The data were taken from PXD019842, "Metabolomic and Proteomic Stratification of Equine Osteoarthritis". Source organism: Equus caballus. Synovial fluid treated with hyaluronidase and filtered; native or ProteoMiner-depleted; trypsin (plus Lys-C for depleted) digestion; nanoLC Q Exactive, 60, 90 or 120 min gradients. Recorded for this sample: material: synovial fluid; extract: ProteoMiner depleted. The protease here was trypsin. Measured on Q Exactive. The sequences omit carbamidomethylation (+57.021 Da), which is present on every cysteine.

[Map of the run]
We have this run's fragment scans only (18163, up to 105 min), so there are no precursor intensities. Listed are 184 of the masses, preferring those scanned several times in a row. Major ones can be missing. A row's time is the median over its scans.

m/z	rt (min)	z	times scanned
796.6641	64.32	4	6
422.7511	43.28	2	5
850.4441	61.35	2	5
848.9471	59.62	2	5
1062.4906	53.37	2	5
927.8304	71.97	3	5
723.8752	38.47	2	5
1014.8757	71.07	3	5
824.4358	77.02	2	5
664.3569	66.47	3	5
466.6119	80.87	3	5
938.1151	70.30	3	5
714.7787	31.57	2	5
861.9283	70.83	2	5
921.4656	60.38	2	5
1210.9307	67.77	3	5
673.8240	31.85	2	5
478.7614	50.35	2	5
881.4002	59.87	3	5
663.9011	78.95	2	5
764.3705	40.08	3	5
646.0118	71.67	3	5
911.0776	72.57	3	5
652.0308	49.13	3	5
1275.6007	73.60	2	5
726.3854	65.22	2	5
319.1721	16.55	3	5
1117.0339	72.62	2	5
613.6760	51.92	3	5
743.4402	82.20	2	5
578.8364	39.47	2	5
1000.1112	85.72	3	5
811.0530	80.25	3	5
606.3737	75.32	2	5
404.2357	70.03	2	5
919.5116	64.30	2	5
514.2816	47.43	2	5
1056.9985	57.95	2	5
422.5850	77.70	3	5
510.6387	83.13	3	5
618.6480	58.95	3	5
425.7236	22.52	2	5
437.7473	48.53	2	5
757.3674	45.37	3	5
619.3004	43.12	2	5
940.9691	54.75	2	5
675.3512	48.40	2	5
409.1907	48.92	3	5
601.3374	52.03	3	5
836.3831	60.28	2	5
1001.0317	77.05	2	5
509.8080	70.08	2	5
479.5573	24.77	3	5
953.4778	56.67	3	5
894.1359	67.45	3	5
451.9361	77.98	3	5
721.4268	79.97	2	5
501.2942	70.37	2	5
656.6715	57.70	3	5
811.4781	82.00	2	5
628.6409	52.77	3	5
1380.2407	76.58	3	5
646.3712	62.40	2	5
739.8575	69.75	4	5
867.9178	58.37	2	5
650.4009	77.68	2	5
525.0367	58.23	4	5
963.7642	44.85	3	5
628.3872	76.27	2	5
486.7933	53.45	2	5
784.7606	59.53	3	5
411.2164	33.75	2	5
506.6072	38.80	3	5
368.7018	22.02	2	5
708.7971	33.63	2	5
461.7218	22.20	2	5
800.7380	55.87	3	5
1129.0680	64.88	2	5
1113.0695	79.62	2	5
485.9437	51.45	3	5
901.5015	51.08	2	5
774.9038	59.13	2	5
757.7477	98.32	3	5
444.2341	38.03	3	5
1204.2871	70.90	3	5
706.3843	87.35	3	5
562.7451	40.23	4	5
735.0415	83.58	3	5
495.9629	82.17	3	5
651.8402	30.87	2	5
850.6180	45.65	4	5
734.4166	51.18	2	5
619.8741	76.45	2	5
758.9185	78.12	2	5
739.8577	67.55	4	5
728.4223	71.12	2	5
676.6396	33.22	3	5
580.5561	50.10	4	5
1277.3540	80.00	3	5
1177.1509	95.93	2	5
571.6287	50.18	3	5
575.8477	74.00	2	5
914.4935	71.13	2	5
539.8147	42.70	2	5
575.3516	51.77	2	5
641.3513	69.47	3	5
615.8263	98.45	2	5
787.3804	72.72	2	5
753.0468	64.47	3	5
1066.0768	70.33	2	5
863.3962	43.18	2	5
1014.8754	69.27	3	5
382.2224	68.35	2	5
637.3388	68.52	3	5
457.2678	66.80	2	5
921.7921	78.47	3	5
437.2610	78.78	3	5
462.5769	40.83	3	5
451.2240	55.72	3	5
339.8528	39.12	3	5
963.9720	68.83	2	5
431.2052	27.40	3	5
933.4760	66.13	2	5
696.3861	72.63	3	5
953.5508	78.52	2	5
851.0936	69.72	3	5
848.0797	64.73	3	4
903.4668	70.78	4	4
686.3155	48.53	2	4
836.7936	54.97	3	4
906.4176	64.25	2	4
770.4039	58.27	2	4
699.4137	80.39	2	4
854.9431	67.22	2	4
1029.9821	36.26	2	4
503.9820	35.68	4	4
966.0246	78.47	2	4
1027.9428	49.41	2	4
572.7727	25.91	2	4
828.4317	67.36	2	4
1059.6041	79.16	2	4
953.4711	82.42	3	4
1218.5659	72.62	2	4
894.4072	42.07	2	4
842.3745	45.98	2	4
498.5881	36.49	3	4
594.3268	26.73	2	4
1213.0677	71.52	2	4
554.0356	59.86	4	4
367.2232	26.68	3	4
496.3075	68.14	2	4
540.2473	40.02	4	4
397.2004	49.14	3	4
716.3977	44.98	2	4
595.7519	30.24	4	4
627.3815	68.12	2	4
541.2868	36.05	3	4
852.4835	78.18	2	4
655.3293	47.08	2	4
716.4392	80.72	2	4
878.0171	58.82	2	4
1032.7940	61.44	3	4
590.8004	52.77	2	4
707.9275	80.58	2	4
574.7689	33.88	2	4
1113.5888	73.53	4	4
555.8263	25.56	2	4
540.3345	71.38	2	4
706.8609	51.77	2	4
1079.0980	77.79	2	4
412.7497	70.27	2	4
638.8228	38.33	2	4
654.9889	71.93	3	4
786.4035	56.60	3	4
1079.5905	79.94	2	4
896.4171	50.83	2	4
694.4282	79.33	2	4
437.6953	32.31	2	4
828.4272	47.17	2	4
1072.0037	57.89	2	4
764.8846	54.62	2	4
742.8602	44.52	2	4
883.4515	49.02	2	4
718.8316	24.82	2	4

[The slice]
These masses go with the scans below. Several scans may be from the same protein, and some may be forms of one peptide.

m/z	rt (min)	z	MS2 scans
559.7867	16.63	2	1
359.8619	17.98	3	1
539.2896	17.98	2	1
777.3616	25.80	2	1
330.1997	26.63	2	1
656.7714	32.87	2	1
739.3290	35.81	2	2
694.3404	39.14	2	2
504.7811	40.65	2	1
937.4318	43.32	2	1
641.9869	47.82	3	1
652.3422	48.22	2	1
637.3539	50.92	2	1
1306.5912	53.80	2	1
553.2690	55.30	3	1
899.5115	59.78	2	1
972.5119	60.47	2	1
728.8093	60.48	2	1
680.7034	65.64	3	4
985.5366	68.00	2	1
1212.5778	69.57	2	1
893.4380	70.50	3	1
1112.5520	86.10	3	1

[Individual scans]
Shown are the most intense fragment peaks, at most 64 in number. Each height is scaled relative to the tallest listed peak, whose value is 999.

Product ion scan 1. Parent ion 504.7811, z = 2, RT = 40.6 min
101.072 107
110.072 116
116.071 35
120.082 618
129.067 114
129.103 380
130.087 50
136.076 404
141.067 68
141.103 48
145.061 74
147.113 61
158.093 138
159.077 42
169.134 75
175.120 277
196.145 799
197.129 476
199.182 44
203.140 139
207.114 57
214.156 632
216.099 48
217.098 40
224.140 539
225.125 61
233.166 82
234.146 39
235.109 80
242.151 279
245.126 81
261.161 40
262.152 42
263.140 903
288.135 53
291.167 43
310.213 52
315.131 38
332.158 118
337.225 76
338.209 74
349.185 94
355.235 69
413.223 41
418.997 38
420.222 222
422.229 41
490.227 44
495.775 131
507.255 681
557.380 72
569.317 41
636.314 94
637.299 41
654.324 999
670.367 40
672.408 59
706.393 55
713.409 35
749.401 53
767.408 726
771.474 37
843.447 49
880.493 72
Proposed peptide: QLIYAASSR
Estimated probability: 99%
From: Ig-like domain-containing protein (A0A9L0R052)
Annotated peaks: 101.072 = a(1) | 136.076 = immonium Y | 141.067 = int AS-H2O | 158.093 = y(1)-NH3 | 159.077 = int AS | 175.120 = y(1) | 207.114 = int YA-CO | 214.156 = a(2) | 224.140 = b(2)-H2O | 225.125 = b(2)-NH3 | 235.109 = int YA | 242.151 = b(2) | 245.126 = y(2)-NH3 | 262.152 = y(2) | 332.158 = y(3)-NH3 | 337.225 = b(3)-H2O | 338.209 = b(3)-NH3 | 349.185 = y(3) | 355.235 = b(3) | 420.222 = y(4) | 495.775 = prec-H2O(2+) | 636.314 = y(6)-H2O | 637.299 = y(6)-NH3 | 654.324 = y(6) | 749.401 = y(7)-H2O | 767.408 = y(7) | 880.493 = y(8)
Likely interfering peptide: RQAVNTAVDGVIIR/3 at m/z 504.63, with 557.380 = y(5) | 569.317 = b(5) | 670.367 = b(6) | 672.408 = y(6) | 771.474 = y(7)

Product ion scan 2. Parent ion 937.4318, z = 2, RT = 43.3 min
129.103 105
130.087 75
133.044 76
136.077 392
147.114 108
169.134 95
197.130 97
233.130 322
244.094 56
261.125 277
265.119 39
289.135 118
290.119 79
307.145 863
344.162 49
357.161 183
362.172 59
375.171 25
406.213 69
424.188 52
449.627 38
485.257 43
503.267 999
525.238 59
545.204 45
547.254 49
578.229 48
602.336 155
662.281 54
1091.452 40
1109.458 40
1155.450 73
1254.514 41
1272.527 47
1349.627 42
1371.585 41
Proposed peptide: YPYTGQDCSTVVPVCK
Estimated probability: 99%
From: Hyaluronan binding protein 2 (HABP2, F6VZ73)
Annotated peaks: 129.103 = y(1)-H2O | 130.087 = y(1)-NH3 | 133.044 = immonium C(cam) | 136.077 = immonium Y | 147.114 = y(1) | 169.134 = int VP-CO | 197.130 = int VP | 233.130 = a(2) | 244.094 = int QD | 261.125 = b(2) | 265.119 = int YT | 289.135 = y(2)-H2O | 290.119 = y(2)-NH3 | 307.145 = y(2) | 344.162 = int PYT-H2O | 357.161 = int PVC | 362.172 = int PYT | 406.213 = y(3) | 424.188 = b(3) | 485.257 = y(4)-H2O | 503.267 = y(4) | 525.238 = b(4) | 547.254 = int PYTGQ | 602.336 = y(5) | 662.281 = int PYTGQD | 1155.450 = b(10)-H2O | 1254.514 = b(11)-H2O | 1272.527 = b(11) | 1349.627 = y(12) | 1371.585 = b(12)

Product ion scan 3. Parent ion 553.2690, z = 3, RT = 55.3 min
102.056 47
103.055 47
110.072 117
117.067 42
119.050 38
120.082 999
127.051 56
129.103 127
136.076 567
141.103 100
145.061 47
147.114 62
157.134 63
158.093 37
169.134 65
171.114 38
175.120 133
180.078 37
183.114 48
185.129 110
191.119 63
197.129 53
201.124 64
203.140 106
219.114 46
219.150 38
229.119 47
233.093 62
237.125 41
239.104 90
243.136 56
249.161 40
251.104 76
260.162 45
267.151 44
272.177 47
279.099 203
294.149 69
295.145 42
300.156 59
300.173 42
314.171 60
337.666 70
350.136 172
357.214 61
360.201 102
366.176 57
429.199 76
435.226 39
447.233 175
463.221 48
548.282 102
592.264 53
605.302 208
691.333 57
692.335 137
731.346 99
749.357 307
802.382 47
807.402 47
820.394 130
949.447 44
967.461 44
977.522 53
Proposed peptide: YDALEVFAGSGTSGQR
Estimated probability: 99%
From: Procollagen C-endopeptidase enhancer (PCOLCE, F6WZ69)
Annotated peaks: 102.056 = immonium E | 117.067 = int GS-CO | 120.082 = immonium F | 127.051 = int GS-H2O | 136.076 = immonium Y | 145.061 = int GS | 157.134 = int AL-CO | 158.093 = y(1)-NH3 | 175.120 = y(1) | 185.129 = int AL | 191.119 = int FA-CO | 201.124 = int EV-CO | 219.114 = int FA | 229.119 = int EV | 243.136 = int LE | 251.104 = a(2) | 279.099 = b(2) | 294.149 = y(6)-H2O(2+) | 300.156 = int DAL | 314.171 = int ALE | 337.666 = y(7)-H2O(2+) | 350.136 = b(3) | 360.201 = y(3) | 366.176 = y(8)-H2O(2+) | 429.199 = int DALE | 435.226 = a(4) | 447.233 = y(4) | 463.221 = b(4) | 548.282 = y(5) | 592.264 = b(5) | 605.302 = y(6) | 691.333 = b(6) | 692.335 = y(7) | 731.346 = y(8)-H2O | 749.357 = y(8) | 802.382 = y(9)-H2O | 820.394 = y(9) | 949.447 = y(10)-H2O | 967.461 = y(10)

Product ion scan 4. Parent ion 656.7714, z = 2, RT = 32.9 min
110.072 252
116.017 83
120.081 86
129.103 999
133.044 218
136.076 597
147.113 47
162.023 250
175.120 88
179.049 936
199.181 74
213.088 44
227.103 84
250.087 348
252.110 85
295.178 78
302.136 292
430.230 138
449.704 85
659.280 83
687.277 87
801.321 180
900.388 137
Proposed peptide: ADYEAHNVYAC
Estimated probability: 99%
From: Ig-like domain-containing protein (A0A3Q2LJM7)
Annotated peaks: 110.072 = immonium H | 133.044 = immonium C(cam) | 136.076 = immonium Y | 179.049 = y(1) | 250.087 = y(2) | 252.110 = int HN | 659.280 = a(6) | 687.277 = b(6) | 801.321 = b(7) | 900.388 = b(8)

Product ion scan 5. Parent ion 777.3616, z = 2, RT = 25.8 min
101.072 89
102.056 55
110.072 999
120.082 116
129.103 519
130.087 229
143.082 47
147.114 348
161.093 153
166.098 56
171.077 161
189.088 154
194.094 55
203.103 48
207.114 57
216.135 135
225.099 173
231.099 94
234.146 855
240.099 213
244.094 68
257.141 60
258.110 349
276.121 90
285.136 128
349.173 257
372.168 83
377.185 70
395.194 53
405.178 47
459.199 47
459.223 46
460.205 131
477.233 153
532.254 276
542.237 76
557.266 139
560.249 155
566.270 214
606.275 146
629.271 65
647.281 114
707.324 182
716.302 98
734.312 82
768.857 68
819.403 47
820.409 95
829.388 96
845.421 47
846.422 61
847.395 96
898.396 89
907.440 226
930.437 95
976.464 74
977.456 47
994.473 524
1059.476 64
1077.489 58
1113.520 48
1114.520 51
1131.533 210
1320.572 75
Proposed peptide: TSSFHSSLTEQDSK
Estimated probability: 99%
From: Ig-like domain-containing protein (A0A3Q2LJM7)
Annotated peaks: 101.072 = immonium Q | 102.056 = immonium E | 110.072 = immonium H | 120.082 = immonium F | 129.103 = y(1)-H2O | 130.087 = y(1)-NH3 | 147.114 = y(1) | 161.093 = a(2) | 171.077 = b(2)-H2O | 189.088 = b(2) | 203.103 = int TE-CO | 216.135 = y(2)-H2O | 225.099 = int HS | 231.099 = int TE | 234.146 = y(2) | 244.094 = int QD | 257.141 = int FH-CO | 258.110 = b(3)-H2O | 276.121 = b(3) | 285.136 = int FH | 349.173 = y(3) | 372.168 = int SFH | 405.178 = b(4)-H2O | 459.199 = int SSFH | 459.223 = y(4)-H2O | 460.205 = y(4)-NH3 | 477.233 = y(4) | 532.254 = a(5) | 542.237 = b(5)-H2O | 557.266 = y(10)-H2O(2+) | 560.249 = b(5) | 566.270 = y(10)(2+) | 606.275 = y(5) | 629.271 = b(6)-H2O | 647.281 = b(6) | 707.324 = y(6) | 716.302 = b(7)-H2O | 734.312 = b(7) | 819.403 = a(8) | 820.409 = y(7) | 829.388 = b(8)-H2O | 847.395 = b(8) | 907.440 = y(8) | 930.437 = b(9)-H2O | 976.464 = y(9)-H2O | 977.456 = y(9)-NH3 | 994.473 = y(9) | 1059.476 = b(10)-H2O | 1077.489 = b(10) | 1113.520 = y(10)-H2O | 1114.520 = y(10)-H2O isotope | 1131.533 = y(10) | 1320.572 = b(12)

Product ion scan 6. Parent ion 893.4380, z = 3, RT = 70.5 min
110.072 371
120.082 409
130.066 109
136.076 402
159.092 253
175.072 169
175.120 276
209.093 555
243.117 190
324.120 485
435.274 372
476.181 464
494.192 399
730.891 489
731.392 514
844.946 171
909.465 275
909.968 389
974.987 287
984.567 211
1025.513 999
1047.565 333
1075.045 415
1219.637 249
Proposed peptide: EPDSTVTMELDAECVPVVRDFIR
Estimated probability: 90%
From: Galectin-3-binding protein (LGALS3BP, A0A3Q2I8H8)
Annotated peaks: 120.082 = immonium F | 175.120 = y(1) | 209.093 = b(2)-H2O | 324.120 = b(3)-H2O | 435.274 = y(3) | 730.891 = y(12)(2+) | 731.392 = y(12)(2+) isotope | 844.946 = y(14)(2+) | 909.465 = y(15)(2+) | 909.968 = y(15)(2+) isotope | 974.987 = y(16)(2+) | 984.567 = y(8)-NH3 | 1025.513 = y(17)(2+) | 1075.045 = y(18)(2+)

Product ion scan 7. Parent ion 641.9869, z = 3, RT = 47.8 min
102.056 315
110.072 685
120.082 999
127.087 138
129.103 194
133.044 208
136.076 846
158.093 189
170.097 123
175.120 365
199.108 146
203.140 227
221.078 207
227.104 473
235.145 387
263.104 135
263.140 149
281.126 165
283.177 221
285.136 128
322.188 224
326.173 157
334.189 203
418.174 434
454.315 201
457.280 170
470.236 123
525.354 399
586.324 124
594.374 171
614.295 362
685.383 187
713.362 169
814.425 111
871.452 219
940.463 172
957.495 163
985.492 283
Proposed peptide: RVVVACEGNPEVPVHFD
Estimated probability: 99%
From: Ribonuclease 4 (RNASE4, W0UVF5)
Annotated peaks: 102.056 = immonium E | 110.072 = immonium H | 120.082 = immonium F | 133.044 = immonium C(cam) | 199.108 = int PE-CO | 227.104 = int PE | 263.104 = y(2)-H2O | 285.136 = int HF | 326.173 = int PEV | 334.189 = b(6)-H2O(2+) | 418.174 = y(3) | 454.315 = b(4) | 470.236 = y(8)(2+) | 525.354 = b(5) | 614.295 = y(5) | 685.383 = b(6) | 713.362 = y(6) | 814.425 = b(7) | 871.452 = b(8) | 957.495 = a(9) | 985.492 = b(9)

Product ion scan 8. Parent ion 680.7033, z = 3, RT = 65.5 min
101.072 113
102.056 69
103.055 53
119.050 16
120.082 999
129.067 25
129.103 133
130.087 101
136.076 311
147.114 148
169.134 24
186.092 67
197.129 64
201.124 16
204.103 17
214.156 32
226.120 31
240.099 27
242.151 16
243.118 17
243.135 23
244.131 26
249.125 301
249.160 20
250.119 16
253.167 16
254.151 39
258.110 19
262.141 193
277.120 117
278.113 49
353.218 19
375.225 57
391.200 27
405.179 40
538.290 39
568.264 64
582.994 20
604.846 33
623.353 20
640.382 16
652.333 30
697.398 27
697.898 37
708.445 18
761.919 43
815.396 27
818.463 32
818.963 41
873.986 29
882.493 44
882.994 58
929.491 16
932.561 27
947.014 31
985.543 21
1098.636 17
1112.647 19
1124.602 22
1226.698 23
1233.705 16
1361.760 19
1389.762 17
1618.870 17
Proposed peptide: FEQLELRPVLYNYLDK
Estimated probability: 99%
From: C4a anaphylatoxin (LOC100059239, A0A9L0R7H5)
Annotated peaks: 101.072 = immonium Q | 102.056 = immonium E | 120.082 = immonium F | 129.103 = y(1)-H2O | 130.087 = y(1)-NH3 | 136.076 = immonium Y | 147.114 = y(1) | 169.134 = int PV-CO | 197.129 = int PV | 214.156 = int QL-CO | 240.099 = int EQ-H2O | 242.151 = int QL | 243.135 = int LE | 244.131 = y(2)-H2O | 249.125 = a(2) | 250.119 = int YN-CO | 258.110 = int EQ | 262.141 = y(2) | 277.120 = b(2) | 278.113 = int YN | 375.225 = y(3) | 391.200 = int LYN | 405.179 = b(3) | 538.290 = y(4) | 604.846 = b(10)-NH3(2+) | 652.333 = y(5) | 697.398 = y(11)(2+) | 697.898 = y(11)(2+) isotope | 761.919 = y(12)(2+) | 815.396 = y(6) | 818.463 = y(13)(2+) | 818.963 = y(13)(2+) isotope | 873.986 = y(14)-NH3(2+) | 882.493 = y(14)(2+) | 882.994 = y(14)(2+) isotope | 947.014 = y(15)(2+) | 1124.602 = y(9)

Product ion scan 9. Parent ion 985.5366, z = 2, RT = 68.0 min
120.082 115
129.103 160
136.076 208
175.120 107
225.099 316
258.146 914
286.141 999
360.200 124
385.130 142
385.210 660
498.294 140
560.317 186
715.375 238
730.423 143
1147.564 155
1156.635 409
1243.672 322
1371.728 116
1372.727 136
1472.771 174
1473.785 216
Proposed peptide: GDIVLTQSPESLAVSLGQR
Estimated probability: 99%
From: Ig-like domain-containing protein (A0A9L0R052)
Annotated peaks: 175.120 = y(1) | 258.146 = a(3) | 286.141 = b(3) | 360.200 = y(3) | 385.210 = b(4) | 498.294 = b(5) | 560.317 = y(5) | 730.423 = y(7) | 1156.635 = y(11) | 1243.672 = y(12) | 1371.728 = y(13) | 1372.727 = y(13) isotope | 1472.771 = y(14) | 1473.785 = y(14) isotope

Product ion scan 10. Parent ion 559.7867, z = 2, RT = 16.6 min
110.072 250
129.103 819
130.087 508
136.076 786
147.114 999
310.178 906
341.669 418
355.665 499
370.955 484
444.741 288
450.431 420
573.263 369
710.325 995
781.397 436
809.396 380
Proposed peptide: TEARDHVYK
Estimated probability: 98%
From: Complement C1s subcomponent (C1S, A0A9L0SXE9)
Annotated peaks: 110.072 = immonium H | 129.103 = y(1)-H2O | 130.087 = y(1)-NH3 | 136.076 = immonium Y | 147.114 = y(1) | 310.178 = y(2) | 355.665 = b(6)(2+) | 444.741 = y(7)(2+) | 573.263 = b(5) | 710.325 = b(6) | 781.397 = a(7) | 809.396 = b(7)

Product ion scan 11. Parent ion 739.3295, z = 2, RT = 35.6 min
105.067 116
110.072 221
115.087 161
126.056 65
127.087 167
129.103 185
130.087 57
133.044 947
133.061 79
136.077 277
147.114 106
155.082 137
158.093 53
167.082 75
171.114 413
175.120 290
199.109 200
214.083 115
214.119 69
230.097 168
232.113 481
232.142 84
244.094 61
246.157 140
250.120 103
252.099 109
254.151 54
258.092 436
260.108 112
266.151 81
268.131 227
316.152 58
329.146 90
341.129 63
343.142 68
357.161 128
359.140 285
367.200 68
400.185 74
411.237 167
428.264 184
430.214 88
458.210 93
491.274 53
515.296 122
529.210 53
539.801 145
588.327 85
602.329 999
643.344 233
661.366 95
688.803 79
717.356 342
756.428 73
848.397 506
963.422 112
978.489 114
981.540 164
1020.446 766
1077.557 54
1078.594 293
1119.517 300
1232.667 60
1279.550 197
Proposed peptide: TPCVGDMDSSPGVR
Estimated probability: 99%
From: Aggrecan core protein (ACAN, F7C3C6)
Annotated peaks: 127.087 = int PG-CO | 133.044 = immonium C(cam) | 155.082 = int PG | 158.093 = y(1)-NH3 | 171.114 = a(2) | 175.120 = y(1) | 199.109 = b(2) | 230.097 = int PC-CO | 232.113 = int CV-CO | 254.151 = int PGV | 258.092 = int PC | 260.108 = int CV | 329.146 = int SSPG | 341.129 = b(3)-H2O | 357.161 = int PCV | 359.140 = b(3) | 411.237 = y(4)-NH3 | 428.264 = y(4) | 430.214 = a(4) | 458.210 = b(4) | 515.296 = y(5) | 529.210 = int PCVGD | 602.329 = y(6) | 688.803 = y(13)(2+) | 717.356 = y(7) | 848.397 = y(8) | 963.422 = y(9) | 1020.446 = y(10) | 1119.517 = y(11) | 1279.550 = y(12)

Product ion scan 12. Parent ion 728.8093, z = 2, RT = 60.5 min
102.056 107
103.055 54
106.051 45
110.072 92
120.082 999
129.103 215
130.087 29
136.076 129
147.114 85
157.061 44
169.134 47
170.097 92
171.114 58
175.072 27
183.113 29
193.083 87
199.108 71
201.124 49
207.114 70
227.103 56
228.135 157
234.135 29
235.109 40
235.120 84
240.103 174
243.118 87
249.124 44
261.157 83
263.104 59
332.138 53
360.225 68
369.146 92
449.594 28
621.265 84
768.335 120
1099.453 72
Proposed peptide: unknown

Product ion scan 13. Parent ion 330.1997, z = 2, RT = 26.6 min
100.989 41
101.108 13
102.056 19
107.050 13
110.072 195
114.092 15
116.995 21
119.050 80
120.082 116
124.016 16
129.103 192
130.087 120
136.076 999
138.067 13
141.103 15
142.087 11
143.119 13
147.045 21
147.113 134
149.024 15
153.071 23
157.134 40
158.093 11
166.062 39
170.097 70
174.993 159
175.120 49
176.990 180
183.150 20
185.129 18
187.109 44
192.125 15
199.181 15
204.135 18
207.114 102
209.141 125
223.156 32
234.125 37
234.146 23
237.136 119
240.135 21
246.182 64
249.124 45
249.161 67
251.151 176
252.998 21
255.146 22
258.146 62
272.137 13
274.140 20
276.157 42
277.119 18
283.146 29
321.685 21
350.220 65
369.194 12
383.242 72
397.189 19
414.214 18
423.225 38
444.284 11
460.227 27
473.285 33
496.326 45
Proposed peptide: none found

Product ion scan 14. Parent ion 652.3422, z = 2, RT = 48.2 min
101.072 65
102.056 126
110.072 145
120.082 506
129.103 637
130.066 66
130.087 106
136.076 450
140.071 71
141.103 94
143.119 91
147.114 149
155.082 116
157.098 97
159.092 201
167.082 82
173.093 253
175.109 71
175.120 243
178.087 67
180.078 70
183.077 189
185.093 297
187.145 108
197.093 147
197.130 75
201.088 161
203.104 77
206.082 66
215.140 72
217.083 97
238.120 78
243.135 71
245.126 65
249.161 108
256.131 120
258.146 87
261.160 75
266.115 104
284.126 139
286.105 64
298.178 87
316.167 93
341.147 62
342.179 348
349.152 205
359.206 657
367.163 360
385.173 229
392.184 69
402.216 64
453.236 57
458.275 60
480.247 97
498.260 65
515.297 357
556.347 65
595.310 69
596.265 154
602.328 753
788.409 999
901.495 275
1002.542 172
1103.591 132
Proposed peptide: EATTLWSGVPSR
Estimated probability: 99%
From: Immunoglobulin kappa variable 5-2 (IGKV5-2, F6ZEV1)
Annotated peaks: 102.056 = a(1) | 129.103 = int GV-CO | 157.098 = int GV | 159.092 = immonium W | 167.082 = int PS-H2O | 173.093 = a(2) | 175.109 = int TT-CO | 175.120 = y(1) | 183.077 = b(2)-H2O | 185.093 = int PS | 187.145 = int TL-CO | 197.130 = int VP | 201.088 = b(2) | 203.104 = int TT | 215.140 = int TL | 245.126 = y(2)-NH3 | 284.126 = b(3)-H2O | 342.179 = y(3)-NH3 | 359.206 = y(3) | 385.173 = b(4)-H2O | 458.275 = y(4) | 498.260 = b(5)-H2O | 515.297 = y(5) | 602.328 = y(6) | 788.409 = y(7) | 901.495 = y(8) | 1002.542 = y(9) | 1103.591 = y(10)

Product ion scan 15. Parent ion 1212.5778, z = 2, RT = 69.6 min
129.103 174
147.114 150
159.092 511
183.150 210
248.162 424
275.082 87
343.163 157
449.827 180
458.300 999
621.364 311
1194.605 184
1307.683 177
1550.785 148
Proposed peptide: GGLDWCNAGWLSDGSVQYPITK
Estimated probability: 90%
From: Hyaluronan and proteoglycan link protein 1 (HAPLN1, Q28381)
Annotated peaks: 129.103 = y(1)-H2O | 147.114 = y(1) | 159.092 = immonium W | 248.162 = y(2) | 275.082 = int CN | 343.163 = b(4) | 458.300 = y(4) | 621.364 = y(5) | 1194.605 = y(11) | 1307.683 = y(12) | 1550.785 = y(14)

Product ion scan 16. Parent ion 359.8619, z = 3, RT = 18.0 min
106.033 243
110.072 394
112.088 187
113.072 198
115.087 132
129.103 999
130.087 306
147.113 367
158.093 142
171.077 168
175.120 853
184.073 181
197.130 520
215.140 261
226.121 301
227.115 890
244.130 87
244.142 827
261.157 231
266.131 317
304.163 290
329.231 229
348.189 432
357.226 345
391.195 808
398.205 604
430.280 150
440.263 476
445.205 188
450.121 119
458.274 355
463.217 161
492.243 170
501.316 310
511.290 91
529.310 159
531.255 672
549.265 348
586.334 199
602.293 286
Proposed peptide: SRITAGTSER
Estimated probability: 99%
From: Inter-alpha-trypsin inhibitor heavy chain 4 (ITIH4, A0A3Q2H3F6)
Annotated peaks: 112.088 = immonium R-NH3 | 158.093 = y(1)-NH3 | 175.120 = y(1) | 197.130 = int IT-H2O | 215.140 = int IT | 227.115 = b(2)-NH3 | 244.142 = b(2) | 266.131 = y(5)-H2O(2+) | 304.163 = y(2) | 329.231 = a(3) | 357.226 = b(3) | 391.195 = y(3) | 430.280 = a(4) | 440.263 = b(4)-H2O | 458.274 = b(4) | 492.243 = y(4) | 501.316 = a(5) | 529.310 = b(5) | 531.255 = y(5)-H2O | 549.265 = y(5) | 586.334 = b(6) | 602.293 = y(6)-H2O

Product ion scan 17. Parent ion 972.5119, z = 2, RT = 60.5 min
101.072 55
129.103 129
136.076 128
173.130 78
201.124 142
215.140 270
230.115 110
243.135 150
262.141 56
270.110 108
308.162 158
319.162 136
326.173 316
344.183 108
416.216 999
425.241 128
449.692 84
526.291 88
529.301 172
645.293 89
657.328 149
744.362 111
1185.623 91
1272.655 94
Proposed peptide: EITVTQSPESMLVIPGDK
Estimated probability: 90%
From: Immunoglobulin kappa variable 5-2 (IGKV5-2, F6ZEV1)
Annotated peaks: 101.072 = immonium Q | 129.103 = y(1)-H2O | 173.130 = int TV-CO | 201.124 = int TV | 215.140 = a(2) | 230.115 = int TQ | 243.135 = b(2) | 262.141 = y(2) | 270.110 = int PGD | 319.162 = y(3) | 326.173 = b(3)-H2O | 344.183 = b(3) | 416.216 = y(4) | 425.241 = b(4)-H2O | 526.291 = b(5)-H2O | 529.301 = y(5) | 657.328 = int PESMLV | 1185.623 = y(11) | 1272.655 = y(12)

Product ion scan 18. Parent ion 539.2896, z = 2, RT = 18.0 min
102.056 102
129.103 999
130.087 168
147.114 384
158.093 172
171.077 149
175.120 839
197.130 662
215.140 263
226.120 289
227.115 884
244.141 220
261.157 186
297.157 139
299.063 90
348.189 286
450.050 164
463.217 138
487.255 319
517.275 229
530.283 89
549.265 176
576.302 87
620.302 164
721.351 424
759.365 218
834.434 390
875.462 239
Same neutral mass as scan 16, in a different charge state and at about the same time. The peaks in common include that scan's b(2), y(1) and y(5).
Proposed peptide: SRITAGTSER
Estimated probability: 99%
From: Inter-alpha-trypsin inhibitor heavy chain 4 (ITIH4, A0A3Q2H3F6)
Annotated peaks: 102.056 = immonium E | 158.093 = y(1)-NH3 | 175.120 = y(1) | 197.130 = int IT-H2O | 215.140 = int IT | 227.115 = b(2)-NH3 | 244.141 = b(2) | 487.255 = y(9)-NH3(2+) | 530.283 = prec-H2O(2+) | 549.265 = y(5) | 620.302 = y(6) | 721.351 = y(7) | 834.434 = y(8)

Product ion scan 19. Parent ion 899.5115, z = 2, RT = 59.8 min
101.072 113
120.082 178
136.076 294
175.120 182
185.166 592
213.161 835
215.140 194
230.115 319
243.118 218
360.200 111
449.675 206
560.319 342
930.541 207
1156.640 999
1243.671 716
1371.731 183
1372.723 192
Against scan 9, the neutral mass is about 172.05 Da lighter. Recurring here: that scan's y(1), y(3), y(5), y(11), y(12) and y(13). Moved by the same mass: that scan's b(4) to 213.161 (b(2) here).
Proposed peptide: IVLTQSPESLAVSLGQR
Estimated probability: 99%
From: Ig-like domain-containing protein (A0A9L0R052)
Annotated peaks: 101.072 = immonium Q | 175.120 = y(1) | 185.166 = a(2) | 213.161 = b(2) | 215.140 = int LT | 230.115 = int TQ | 360.200 = y(3) | 560.319 = y(5) | 930.541 = y(9) | 1156.640 = y(11) | 1243.671 = y(12) | 1371.731 = y(13) | 1372.723 = y(13) isotope

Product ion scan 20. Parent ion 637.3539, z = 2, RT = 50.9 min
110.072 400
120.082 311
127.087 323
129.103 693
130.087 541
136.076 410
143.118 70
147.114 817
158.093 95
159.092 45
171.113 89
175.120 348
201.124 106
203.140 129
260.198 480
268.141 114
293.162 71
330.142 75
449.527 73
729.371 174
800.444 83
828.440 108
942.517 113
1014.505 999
Proposed peptide: (pyro)-QRIFGGSVADIK
Estimated probability: 90%
From: Complement C1s subcomponent (C1S, A0A9L0SXE9)
Annotated peaks: 120.082 = immonium F | 129.103 = y(1)-H2O | 130.087 = y(1)-NH3 | 143.118 = int VA-CO | 147.114 = y(1) | 171.113 = int VA | 260.198 = y(2) | 268.141 = b(2) | 729.371 = b(7) | 800.444 = a(8) | 828.440 = b(8) | 1014.505 = b(10)

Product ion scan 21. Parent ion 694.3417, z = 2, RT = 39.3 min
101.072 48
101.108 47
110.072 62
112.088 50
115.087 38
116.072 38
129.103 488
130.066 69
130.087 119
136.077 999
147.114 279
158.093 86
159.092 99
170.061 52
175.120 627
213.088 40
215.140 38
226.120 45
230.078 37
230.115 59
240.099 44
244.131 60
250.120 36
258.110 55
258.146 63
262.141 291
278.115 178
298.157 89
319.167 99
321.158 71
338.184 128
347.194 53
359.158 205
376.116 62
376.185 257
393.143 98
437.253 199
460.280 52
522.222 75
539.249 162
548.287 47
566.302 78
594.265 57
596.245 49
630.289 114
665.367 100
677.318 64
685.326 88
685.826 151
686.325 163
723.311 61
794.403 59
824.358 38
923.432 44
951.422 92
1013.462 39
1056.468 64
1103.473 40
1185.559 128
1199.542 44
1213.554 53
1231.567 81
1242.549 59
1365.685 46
Proposed peptide: no reliable match

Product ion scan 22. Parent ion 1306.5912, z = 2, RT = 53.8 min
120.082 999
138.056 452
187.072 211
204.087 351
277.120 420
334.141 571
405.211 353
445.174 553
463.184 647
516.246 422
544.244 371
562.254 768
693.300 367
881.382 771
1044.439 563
Proposed peptide: EGFEVVQGSVSSTNFYSTCQSNGK
Estimated probability: 90%
From: Complement C1s subcomponent (C1S, A0A9L0SXE9)
Annotated peaks: 120.082 = immonium F | 187.072 = b(2) | 277.120 = int FE | 334.141 = b(3) | 405.211 = y(4) | 445.174 = b(4)-H2O | 463.184 = b(4) | 516.246 = y(5)-NH3 | 544.244 = b(5)-H2O | 562.254 = b(5) | 693.300 = y(6) | 881.382 = y(8) | 1044.439 = y(9)

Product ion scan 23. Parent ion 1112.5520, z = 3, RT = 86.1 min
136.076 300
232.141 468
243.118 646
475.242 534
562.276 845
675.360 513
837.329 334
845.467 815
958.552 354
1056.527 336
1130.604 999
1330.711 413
Proposed peptide: MGPTVSPICLPGTSSEYDLSLGDLGLISGWGR
Estimated probability: 90%
From: Complement C1s subcomponent (C1S, A0A9L0SXE9)
Annotated peaks: 136.076 = immonium Y | 232.141 = y(2) | 475.242 = y(4) | 562.276 = y(5) | 675.360 = y(6) | 845.467 = y(8) | 958.552 = y(9) | 1056.527 = b(10) | 1130.604 = y(11) | 1330.711 = y(13)

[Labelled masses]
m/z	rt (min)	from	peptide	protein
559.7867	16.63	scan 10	TEARDHVYK	C1S
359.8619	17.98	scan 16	SRITAGTSER	ITIH4
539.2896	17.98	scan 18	SRITAGTSER	ITIH4
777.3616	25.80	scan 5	TSSFHSSLTEQDSK	Ig-like domain-containing protein (A0A3Q2LJM7)
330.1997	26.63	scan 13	unknown	-
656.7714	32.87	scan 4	ADYEAHNVYAC	Ig-like domain-containing protein (A0A3Q2LJM7)
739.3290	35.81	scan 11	TPCVGDMDSSPGVR	ACAN
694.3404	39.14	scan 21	unknown	-
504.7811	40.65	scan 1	QLIYAASSR	Ig-like domain-containing protein (A0A9L0R052)
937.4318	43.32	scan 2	YPYTGQDCSTVVPVCK	HABP2
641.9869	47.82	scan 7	RVVVACEGNPEVPVHFD	RNASE4
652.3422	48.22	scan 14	EATTLWSGVPSR	IGKV5-2
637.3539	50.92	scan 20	(pyro)-QRIFGGSVADIK	C1S
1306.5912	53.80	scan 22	EGFEVVQGSVSSTNFYSTCQSNGK	C1S
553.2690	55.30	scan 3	YDALEVFAGSGTSGQR	PCOLCE
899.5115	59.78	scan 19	IVLTQSPESLAVSLGQR	Ig-like domain-containing protein (A0A9L0R052)
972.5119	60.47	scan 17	EITVTQSPESMLVIPGDK	IGKV5-2
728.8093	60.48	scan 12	unknown	-
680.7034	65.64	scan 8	FEQLELRPVLYNYLDK	C4a anaphylatoxin (A0A9L0R7H5)
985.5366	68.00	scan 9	GDIVLTQSPESLAVSLGQR	Ig-like domain-containing protein (A0A9L0R052)
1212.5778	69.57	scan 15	GGLDWCNAGWLSDGSVQYPITK	HAPLN1
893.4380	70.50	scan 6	EPDSTVTMELDAECVPVVRDFIR	LGALS3BP
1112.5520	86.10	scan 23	MGPTVSPICLPGTSSEYDLSLGDLGLISGWGR	C1S

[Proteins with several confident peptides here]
- Scans 1, 9 and 19: 3 peptides of Ig-like domain-containing protein (A0A9L0R052). These scans cover residues 20-38 and 67-75 of its 168 residues.
- Scans 4 and 5: 2 peptides of Ig-like domain-containing protein (A0A3Q2LJM7). These scans cover residues 86-99 and 114-124 of its 144 residues.
- Scans 10, 20, 22 and 23: 4 peptides of Complement C1s subcomponent (C1S, A0A9L0SXE9). These scans cover residues 344-367, 457-468 and 562-602 of its 710 residues.
- Scans 14 and 17: 2 peptides of Immunoglobulin kappa variable 5-2 (IGKV5-2, F6ZEV1). These scans cover residues 34-51 and 83-94 of its 130 residues.